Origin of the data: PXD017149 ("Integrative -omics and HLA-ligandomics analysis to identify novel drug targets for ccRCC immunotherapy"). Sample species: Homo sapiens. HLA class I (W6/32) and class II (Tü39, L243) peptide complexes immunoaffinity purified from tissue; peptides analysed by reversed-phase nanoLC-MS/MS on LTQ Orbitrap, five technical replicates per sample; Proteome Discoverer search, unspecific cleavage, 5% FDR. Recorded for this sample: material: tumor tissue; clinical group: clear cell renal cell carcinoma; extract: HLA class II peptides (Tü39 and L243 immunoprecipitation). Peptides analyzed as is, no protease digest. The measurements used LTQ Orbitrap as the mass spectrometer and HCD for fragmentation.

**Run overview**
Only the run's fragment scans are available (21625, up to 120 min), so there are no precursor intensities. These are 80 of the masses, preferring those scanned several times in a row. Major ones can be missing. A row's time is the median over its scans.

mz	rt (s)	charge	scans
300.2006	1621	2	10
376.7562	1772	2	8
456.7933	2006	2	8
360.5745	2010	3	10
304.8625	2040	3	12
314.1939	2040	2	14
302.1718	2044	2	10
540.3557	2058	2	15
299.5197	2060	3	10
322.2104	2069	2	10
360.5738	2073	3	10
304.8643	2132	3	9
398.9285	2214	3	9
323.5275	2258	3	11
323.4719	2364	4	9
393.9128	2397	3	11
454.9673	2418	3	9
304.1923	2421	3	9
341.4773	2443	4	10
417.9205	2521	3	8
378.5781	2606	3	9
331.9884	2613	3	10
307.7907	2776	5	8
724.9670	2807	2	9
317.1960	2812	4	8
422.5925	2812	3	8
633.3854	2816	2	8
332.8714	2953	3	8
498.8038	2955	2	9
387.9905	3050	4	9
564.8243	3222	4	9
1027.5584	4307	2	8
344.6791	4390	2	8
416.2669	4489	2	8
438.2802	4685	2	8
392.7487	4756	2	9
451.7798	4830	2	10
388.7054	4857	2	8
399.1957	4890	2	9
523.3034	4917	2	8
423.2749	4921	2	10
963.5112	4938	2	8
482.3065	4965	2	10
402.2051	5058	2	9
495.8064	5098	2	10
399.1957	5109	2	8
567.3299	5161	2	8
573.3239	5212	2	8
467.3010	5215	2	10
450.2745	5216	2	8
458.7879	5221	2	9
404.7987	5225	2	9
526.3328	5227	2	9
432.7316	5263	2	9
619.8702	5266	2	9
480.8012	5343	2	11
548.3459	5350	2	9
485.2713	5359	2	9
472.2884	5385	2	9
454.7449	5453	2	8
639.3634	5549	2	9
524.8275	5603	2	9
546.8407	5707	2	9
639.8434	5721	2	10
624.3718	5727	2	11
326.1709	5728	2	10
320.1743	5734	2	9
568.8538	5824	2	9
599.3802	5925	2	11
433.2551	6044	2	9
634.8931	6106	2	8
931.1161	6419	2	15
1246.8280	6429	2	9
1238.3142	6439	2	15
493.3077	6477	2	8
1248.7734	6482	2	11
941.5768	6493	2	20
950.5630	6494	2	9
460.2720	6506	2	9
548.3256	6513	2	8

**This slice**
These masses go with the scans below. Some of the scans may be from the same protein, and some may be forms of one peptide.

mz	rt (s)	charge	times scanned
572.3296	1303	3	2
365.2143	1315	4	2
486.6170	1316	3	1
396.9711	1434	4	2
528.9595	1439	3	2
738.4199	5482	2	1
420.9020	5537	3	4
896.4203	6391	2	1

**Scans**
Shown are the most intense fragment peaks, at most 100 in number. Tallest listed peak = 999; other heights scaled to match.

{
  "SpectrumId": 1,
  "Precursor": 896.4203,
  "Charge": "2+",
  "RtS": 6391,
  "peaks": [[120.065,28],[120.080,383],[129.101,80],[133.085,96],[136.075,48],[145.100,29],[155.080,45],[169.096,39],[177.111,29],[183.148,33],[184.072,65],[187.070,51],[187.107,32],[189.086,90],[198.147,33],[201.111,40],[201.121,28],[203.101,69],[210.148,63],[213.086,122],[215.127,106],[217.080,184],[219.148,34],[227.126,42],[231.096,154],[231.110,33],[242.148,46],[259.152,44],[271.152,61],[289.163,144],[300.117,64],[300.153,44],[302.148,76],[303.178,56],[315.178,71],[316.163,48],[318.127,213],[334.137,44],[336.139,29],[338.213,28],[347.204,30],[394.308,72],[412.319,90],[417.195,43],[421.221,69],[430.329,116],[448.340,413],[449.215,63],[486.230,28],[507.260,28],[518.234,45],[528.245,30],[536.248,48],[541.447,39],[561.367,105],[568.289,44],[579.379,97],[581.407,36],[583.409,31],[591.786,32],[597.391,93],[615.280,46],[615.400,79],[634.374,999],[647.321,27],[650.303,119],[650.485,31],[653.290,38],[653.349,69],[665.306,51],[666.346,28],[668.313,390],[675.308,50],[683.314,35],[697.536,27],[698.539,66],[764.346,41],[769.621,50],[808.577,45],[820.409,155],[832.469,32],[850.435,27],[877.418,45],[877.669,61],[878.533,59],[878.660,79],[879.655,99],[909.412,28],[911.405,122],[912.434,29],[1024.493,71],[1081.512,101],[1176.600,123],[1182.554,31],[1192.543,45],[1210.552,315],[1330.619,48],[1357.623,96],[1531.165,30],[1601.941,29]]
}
Rank 1: FPGFFSPMLGEFVSET
Certainty: 98%
Peak annotations:
120.065: y1
336.139: y3
302.148: b3
449.215: b4
683.314: b6
911.405: b8
1024.493: b9
1081.512: b10
1210.552: b11
1357.623: b12
231.096: y2-H2O
318.127: y3-H2O
417.195: y4-H2O
665.306: b6-H2O
1192.543: b11-H2O
421.221: a4
1182.554: a11
300.153: internal LGE
334.137: internal GEF
528.245: internal PMLGE
536.248: internal PGFFS
675.308: internal PMLGEF
120.080: F immonium

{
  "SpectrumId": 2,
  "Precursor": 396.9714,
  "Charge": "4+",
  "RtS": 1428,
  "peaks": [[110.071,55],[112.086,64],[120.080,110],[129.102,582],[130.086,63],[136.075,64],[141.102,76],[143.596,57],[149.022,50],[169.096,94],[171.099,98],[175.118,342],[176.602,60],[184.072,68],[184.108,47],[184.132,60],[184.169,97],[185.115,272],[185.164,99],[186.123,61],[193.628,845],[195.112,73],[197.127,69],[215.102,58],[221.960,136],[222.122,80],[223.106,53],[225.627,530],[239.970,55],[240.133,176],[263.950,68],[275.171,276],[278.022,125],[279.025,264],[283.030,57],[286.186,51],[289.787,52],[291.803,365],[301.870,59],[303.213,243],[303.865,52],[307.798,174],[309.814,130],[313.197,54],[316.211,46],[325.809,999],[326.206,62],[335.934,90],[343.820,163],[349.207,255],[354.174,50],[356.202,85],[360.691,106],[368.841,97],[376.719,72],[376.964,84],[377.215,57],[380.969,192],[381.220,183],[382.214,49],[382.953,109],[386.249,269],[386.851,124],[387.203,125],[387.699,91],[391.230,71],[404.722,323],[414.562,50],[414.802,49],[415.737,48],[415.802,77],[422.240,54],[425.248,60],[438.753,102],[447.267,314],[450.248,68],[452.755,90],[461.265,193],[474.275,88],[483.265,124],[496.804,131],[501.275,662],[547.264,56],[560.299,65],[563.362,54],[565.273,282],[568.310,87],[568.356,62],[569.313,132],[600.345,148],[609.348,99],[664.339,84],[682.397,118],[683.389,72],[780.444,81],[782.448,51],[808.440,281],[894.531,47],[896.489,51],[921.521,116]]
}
Rank 1: [Gln->pyro-Glu]-QKNVRAQLVDM[Oxidation]KR
Certainty: 99%
Peak annotations:
175.118: y1
303.213: y2
450.248: y3
225.627: y3++
565.273: y4
664.339: y5
240.133: b2
354.174: b3
609.348: b5
808.440: b7
404.722: b7++
921.521: b8
461.265: b8++
568.310: b10++
286.186: y2-NH3
143.596: y2-NH3++
386.249: y3-CH4SO
193.628: y3-CH4SO++
501.275: y4-CH4SO
547.264: y4-H2O
600.345: y5-CH4SO
223.106: b2-NH3
452.755: b8-NH3++
780.444: a7
380.969: prec-CH4SO++++
356.202: internal RAQ
112.086: R-NH3 immonium
381.220: prec-CH4SO++++ 13C

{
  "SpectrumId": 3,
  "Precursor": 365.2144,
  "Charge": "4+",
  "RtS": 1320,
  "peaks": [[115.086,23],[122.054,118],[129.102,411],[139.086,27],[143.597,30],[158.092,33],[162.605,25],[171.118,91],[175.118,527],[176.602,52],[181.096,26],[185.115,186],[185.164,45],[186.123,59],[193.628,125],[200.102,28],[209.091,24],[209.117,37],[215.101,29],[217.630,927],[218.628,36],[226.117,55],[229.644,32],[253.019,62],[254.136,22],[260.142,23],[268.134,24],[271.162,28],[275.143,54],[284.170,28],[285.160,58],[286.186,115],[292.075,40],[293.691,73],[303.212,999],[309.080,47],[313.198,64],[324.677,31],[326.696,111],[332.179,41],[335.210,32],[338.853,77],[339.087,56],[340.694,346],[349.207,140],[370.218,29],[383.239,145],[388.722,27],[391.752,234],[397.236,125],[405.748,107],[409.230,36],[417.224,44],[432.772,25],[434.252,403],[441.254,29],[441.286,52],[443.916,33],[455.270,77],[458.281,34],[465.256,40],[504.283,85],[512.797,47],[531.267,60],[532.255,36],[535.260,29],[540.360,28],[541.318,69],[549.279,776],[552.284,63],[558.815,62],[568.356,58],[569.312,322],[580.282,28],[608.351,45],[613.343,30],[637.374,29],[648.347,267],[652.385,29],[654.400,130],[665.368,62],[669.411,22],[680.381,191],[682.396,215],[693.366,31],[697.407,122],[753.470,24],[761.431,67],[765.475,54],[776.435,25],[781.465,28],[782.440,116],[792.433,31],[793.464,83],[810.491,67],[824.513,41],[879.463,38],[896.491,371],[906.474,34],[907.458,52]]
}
Rank 1: KNVRAQLVDMKR
Certainty: 99%
Peak annotations:
175.118: y1
303.212: y2
434.252: y3
217.630: y3++
549.279: y4
275.143: y4++
648.347: y5
324.677: y5++
761.431: y6
558.815: y9++
608.351: y10++
665.368: y11++
443.916: y11+++
697.407: b6
349.207: b6++
810.491: b7
405.748: b7++
512.797: b9++
158.092: y1-NH3
286.186: y2-NH3
143.597: y2-NH3++
417.224: y3-NH3
209.117: y3-NH3++
531.267: y4-H2O
532.255: y4-NH3
226.117: b2-NH3
162.605: b3-H2O++
680.381: b6-NH3
340.694: b6-NH3++
793.464: b7-NH3
397.236: b7-NH3++
504.283: b9-NH3++
569.312: b10-H2O++
669.411: a6
200.102: internal AQ
215.101: internal VD
260.142: internal MK
370.218: internal NVR
441.254: internal NVRA
455.270: internal VRAQ

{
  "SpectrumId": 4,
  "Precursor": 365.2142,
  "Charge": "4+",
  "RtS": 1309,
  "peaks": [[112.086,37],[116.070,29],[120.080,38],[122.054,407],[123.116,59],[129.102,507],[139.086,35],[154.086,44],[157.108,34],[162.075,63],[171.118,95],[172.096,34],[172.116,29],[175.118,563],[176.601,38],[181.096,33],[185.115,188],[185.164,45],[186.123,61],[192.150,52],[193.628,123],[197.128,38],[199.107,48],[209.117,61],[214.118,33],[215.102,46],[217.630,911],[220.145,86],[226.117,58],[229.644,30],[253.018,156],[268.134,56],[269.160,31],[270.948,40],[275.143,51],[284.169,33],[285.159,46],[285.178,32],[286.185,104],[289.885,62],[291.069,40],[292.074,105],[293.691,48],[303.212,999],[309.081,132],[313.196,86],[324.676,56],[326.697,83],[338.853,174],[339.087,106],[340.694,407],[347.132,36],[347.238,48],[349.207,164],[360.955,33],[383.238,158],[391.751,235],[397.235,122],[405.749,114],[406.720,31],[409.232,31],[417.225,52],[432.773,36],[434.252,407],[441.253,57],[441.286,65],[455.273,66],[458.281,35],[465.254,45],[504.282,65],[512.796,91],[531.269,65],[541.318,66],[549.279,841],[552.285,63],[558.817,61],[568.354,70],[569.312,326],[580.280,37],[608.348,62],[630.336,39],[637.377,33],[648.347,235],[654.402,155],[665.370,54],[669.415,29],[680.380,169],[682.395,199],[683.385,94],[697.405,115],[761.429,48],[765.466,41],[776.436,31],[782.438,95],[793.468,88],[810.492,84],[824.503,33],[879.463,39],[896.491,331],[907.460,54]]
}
The same precursor as scan 3 and at about the same time. Shared peaks include that scan's y4, y4++, y5, y5++, y6, y9++, y10++ and y11++.
Rank 1: KNVRAQLVDMKR
Certainty: 99%
Peak annotations:
175.118: y1
303.212: y2
434.252: y3
217.630: y3++
549.279: y4
275.143: y4++
648.347: y5
324.676: y5++
761.429: y6
558.817: y9++
608.348: y10++
665.370: y11++
285.178: b5++
697.405: b6
349.207: b6++
810.492: b7
405.749: b7++
512.796: b9++
157.108: y1-H2O
286.185: y2-NH3
417.225: y3-NH3
209.117: y3-NH3++
531.269: y4-H2O
630.336: y5-H2O
226.117: b2-NH3
680.380: b6-NH3
340.694: b6-NH3++
793.468: b7-NH3
397.235: b7-NH3++
504.282: b9-NH3++
569.312: b10-H2O++
669.415: a6
360.955: prec-NH3++++
186.123: internal NV-CO
214.118: internal NV
215.102: internal VD
441.253: internal NVRA
455.273: internal VRAQ
112.086: R-NH3 immonium

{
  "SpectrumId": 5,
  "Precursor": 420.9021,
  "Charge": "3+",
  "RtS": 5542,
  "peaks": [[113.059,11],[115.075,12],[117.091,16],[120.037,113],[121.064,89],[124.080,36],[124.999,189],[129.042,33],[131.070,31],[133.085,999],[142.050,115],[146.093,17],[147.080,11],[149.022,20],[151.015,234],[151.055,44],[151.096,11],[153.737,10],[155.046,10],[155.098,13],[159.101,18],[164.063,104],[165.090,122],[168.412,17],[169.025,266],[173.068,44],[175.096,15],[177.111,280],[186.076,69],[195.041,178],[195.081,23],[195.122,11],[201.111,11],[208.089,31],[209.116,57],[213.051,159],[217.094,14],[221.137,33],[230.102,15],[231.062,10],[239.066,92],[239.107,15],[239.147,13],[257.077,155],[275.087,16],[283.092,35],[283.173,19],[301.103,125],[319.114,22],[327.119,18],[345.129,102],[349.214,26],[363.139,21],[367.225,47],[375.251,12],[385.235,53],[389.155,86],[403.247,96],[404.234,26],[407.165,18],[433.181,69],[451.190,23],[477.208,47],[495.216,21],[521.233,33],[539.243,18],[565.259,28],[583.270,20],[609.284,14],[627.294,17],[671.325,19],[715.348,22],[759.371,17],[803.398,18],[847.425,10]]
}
Rank 1: not identified

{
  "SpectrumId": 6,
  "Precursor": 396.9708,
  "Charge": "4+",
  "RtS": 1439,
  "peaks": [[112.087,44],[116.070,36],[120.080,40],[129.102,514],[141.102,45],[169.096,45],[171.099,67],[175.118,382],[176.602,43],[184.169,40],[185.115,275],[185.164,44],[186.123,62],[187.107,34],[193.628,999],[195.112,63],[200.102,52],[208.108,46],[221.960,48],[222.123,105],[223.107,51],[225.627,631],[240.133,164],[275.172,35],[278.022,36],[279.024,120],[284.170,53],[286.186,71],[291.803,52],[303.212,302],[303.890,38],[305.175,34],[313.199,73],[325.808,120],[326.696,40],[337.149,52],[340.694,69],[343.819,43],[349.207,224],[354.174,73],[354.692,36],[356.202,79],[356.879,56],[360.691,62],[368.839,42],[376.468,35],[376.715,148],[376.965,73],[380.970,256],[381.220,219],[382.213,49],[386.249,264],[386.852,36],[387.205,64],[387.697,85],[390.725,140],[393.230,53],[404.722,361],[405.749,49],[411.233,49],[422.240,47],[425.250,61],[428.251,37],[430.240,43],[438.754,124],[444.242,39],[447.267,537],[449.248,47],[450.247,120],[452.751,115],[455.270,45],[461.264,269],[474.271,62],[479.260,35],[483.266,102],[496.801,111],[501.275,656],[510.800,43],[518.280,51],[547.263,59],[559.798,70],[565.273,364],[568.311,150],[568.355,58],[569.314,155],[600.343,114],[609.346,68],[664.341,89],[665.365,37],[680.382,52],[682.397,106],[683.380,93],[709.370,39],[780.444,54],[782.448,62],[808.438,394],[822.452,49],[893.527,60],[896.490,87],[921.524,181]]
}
Same precursor as scan 2 and at about the same time. Recurring here: scan 2's b8++, b10++, y1, y2, y3, y3++, y4 and y5.
Rank 1: [Gln->pyro-Glu]-QKNVRAQLVDM[Oxidation]KR
Certainty: 99%
Peak annotations:
175.118: y1
303.212: y2
450.247: y3
225.627: y3++
565.273: y4
664.341: y5
411.233: y10+++
449.248: y11+++
240.133: b2
354.174: b3
609.346: b5
305.175: b5++
680.382: b6
340.694: b6++
808.438: b7
404.722: b7++
921.524: b8
461.264: b8++
510.800: b9++
568.311: b10++
286.186: y2-NH3
386.249: y3-CH4SO
193.628: y3-CH4SO++
501.275: y4-CH4SO
547.263: y4-H2O
600.343: y5-CH4SO
444.242: y7-H2O++
223.107: b2-NH3
337.149: b3-NH3
452.751: b8-NH3++
559.798: b10-NH3++
780.444: a7
893.527: a8
380.970: prec-CH4SO++++
356.202: internal RAQ
455.270: internal VRAQ
112.087: R-NH3 immonium
381.220: prec-CH4SO++++ 13C

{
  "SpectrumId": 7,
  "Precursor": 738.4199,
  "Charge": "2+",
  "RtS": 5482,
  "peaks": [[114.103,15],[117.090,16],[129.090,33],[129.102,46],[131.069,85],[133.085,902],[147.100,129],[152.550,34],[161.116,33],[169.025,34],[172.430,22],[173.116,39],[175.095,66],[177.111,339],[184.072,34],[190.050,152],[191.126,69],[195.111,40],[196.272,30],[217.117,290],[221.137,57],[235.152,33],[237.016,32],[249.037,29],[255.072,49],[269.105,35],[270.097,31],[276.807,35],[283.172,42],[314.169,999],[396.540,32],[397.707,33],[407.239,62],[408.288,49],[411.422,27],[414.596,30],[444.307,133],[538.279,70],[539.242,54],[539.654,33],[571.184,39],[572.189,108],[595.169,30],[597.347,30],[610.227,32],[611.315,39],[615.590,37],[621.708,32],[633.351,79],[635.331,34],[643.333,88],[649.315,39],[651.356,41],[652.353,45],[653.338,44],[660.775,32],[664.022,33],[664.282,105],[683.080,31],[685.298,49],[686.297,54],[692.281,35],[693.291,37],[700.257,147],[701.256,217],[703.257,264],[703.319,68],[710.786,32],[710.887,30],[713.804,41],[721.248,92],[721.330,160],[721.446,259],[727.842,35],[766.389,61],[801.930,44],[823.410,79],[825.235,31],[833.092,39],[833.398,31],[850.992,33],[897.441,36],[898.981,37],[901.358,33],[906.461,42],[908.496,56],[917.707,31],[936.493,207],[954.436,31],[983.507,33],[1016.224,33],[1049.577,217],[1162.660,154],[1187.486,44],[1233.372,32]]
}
Rank 1: GVIHMLDGILLPPT
Certainty: 99%
Peak annotations:
217.117: y2
314.169: y3
407.239: b4
538.279: b5
651.356: b6
766.389: b7
823.410: b8
936.493: b9
1049.577: b10
1162.660: b11
633.351: b6-H2O
129.102: a2
908.496: a9

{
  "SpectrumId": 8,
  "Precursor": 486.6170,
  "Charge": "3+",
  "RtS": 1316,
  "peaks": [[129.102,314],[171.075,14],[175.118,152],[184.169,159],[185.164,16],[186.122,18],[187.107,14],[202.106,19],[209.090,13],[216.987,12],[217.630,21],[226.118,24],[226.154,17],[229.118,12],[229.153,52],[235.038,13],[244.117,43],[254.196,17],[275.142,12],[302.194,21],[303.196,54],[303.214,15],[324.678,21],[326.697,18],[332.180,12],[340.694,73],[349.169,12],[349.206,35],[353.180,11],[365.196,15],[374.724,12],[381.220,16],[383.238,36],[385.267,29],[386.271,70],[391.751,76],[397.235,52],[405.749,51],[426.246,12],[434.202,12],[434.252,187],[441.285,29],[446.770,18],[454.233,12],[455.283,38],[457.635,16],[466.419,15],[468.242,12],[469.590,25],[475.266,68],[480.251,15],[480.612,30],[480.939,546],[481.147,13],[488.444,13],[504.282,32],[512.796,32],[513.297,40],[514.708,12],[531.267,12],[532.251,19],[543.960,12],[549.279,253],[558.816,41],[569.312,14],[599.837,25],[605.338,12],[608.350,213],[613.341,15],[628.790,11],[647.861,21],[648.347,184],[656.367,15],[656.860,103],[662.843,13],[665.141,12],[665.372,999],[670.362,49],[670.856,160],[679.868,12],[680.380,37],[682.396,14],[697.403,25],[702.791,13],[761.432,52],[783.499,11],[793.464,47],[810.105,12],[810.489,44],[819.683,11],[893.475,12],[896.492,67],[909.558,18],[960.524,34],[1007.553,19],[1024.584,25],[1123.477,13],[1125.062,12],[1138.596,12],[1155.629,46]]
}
Same neutral mass as scan 3, at another charge and at about the same time. Shared peaks include scan 3's y4, y4++, y5, y5++, y6, y9++, y10++ and y11++.
Rank 1: KNVRAQLVDMKR
Certainty: 99%
Peak annotations:
175.118: y1
303.214: y2
434.252: y3
217.630: y3++
549.279: y4
275.142: y4++
648.347: y5
324.678: y5++
761.432: y6
381.220: y6++
960.524: y8
558.816: y9++
608.350: y10++
665.372: y11++
697.403: b6
349.206: b6++
810.489: b7
405.749: b7++
909.558: b8
455.283: b8++
1024.584: b9
512.796: b9++
1155.629: b10
531.267: y4-H2O
532.251: y4-NH3
599.837: y10-NH3++
656.367: y11-H2O++
656.860: y11-NH3++
226.118: b2-NH3
680.380: b6-NH3
340.694: b6-NH3++
793.464: b7-NH3
397.235: b7-NH3++
446.770: b8-NH3++
1007.553: b9-NH3
504.282: b9-NH3++
1138.596: b10-NH3
569.312: b10-H2O++
480.612: prec-H2O+++
480.939: prec-NH3+++
513.297: b9++ 13C

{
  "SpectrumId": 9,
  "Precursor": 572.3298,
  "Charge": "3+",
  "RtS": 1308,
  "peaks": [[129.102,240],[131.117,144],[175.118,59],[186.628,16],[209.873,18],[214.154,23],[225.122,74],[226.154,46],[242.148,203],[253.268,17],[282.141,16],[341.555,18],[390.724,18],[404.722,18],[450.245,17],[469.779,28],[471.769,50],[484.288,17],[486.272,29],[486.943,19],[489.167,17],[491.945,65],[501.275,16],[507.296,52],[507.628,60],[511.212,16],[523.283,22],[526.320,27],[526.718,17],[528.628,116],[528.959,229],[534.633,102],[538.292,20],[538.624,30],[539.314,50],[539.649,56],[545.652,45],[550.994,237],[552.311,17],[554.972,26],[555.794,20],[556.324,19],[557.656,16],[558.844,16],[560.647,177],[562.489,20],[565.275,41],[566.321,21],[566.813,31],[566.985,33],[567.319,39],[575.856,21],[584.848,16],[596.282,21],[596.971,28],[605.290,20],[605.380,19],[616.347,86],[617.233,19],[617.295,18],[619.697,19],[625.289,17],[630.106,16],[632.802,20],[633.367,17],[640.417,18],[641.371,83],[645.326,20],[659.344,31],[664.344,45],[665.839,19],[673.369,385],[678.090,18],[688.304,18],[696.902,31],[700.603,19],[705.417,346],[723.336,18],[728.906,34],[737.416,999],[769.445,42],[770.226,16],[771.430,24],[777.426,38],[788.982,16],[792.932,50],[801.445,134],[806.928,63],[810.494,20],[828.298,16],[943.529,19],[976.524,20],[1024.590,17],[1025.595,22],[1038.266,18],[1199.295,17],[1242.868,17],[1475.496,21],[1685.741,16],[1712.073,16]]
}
Against scan 2, the neutral mass is about 130.11 Da heavier. Shared peaks include scan 2's y1, y3, y4 and y5. Moved by the same mass, divided by the ion's charge: scan 2's b3 to 484.288 (b4 here), b7++ to 469.779 (b8++ here), b8++ to 526.320 (b9++ here), b10++ to 633.367 (b11++ here).
Rank 1: LQKNVRAQLVDM[Oxidation]KR
Certainty: 99%
Peak annotations:
175.118: y1
450.245: y3
565.275: y4
664.344: y5
777.426: y6
976.524: y8
566.813: y9++
616.347: y10++
673.369: y11++
737.416: y12++
491.945: y12+++
801.445: y13++
534.633: y13+++
242.148: b2
484.288: b4
810.494: b7
469.779: b8++
526.320: b9++
575.856: b10++
633.367: b11++
501.275: y4-CH4SO
641.371: y11-CH4SO++
705.417: y12-CH4SO++
728.906: y12-NH3++
769.445: y13-CH4SO++
792.932: y13-NH3++
225.122: b2-NH3
214.154: a2
550.994: prec-CH4SO+++
566.321: prec-H2O+++
567.319: y9++ 13C

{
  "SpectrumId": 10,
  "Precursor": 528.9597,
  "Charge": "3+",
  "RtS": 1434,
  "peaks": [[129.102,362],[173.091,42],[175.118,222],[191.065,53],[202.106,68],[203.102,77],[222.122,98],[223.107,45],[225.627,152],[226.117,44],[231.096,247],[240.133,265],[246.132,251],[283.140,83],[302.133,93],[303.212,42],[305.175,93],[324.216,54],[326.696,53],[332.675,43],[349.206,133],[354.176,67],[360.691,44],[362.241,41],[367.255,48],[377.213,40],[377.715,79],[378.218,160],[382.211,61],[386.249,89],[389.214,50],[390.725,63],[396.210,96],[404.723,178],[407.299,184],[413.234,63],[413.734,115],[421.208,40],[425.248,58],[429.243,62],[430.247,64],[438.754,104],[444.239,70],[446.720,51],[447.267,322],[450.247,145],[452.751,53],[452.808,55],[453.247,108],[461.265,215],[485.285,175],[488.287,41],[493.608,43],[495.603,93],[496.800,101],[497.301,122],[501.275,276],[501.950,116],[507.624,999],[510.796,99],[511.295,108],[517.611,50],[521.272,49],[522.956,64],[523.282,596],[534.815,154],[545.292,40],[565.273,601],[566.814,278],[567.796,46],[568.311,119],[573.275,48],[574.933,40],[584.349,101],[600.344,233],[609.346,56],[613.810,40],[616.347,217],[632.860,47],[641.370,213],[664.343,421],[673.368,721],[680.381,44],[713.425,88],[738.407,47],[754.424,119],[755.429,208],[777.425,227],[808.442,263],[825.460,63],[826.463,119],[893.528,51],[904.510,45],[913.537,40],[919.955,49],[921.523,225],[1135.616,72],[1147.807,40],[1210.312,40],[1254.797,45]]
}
The same neutral mass as scan 2, in a different charge state and at about the same time. The peaks in common include that scan's b8++, b10++, y1, y2, y3, y3++, y4 and y5.
Rank 1: [Gln->pyro-Glu]-QKNVRAQLVDM[Oxidation]KR
Certainty: 99%
Peak annotations:
175.118: y1
303.212: y2
450.247: y3
225.627: y3++
565.273: y4
283.140: y4++
664.343: y5
332.675: y5++
777.425: y6
389.214: y6++
566.814: y9++
616.347: y10++
673.368: y11++
240.133: b2
354.176: b3
453.247: b4
609.346: b5
305.175: b5++
680.381: b6
808.442: b7
404.723: b7++
921.523: b8
461.265: b8++
510.796: b9++
1135.616: b10
568.311: b10++
386.249: y3-CH4SO
501.275: y4-CH4SO
600.344: y5-CH4SO
713.425: y6-CH4SO
444.239: y7-H2O++
534.815: y9-CH4SO++
584.349: y10-CH4SO++
641.370: y11-CH4SO++
222.122: b2-H2O
223.107: b2-NH3
396.210: b7-NH3++
452.751: b8-NH3++
425.248: a4
893.528: a8
507.624: prec-CH4SO+++
522.956: prec-H2O+++
523.282: prec-NH3+++
511.295: b9++ 13C

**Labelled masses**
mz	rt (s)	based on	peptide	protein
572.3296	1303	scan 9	LQKNVRAQLVDM[Oxidation]KR	FGA
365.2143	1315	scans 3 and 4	KNVRAQLVDMKR	FGA
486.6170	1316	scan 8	KNVRAQLVDMKR	FGA
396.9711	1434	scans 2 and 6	[Gln->pyro-Glu]-QKNVRAQLVDM[Oxidation]KR	FGA
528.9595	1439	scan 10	[Gln->pyro-Glu]-QKNVRAQLVDM[Oxidation]KR	FGA
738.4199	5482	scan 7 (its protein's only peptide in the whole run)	GVIHMLDGILLPPT	STAB1 (rests on one peptide)
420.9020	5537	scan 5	unlabelled	-
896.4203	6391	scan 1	FPGFFSPMLGEFVSET	FGA

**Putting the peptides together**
- Scans 1, 2, 3, 4, 6, 8, 9 and 10: 4 peptides of Fibrinogen alpha chain (FGA, P02671). These scans cover residues 155-168 and 529-544 of its 866 residues.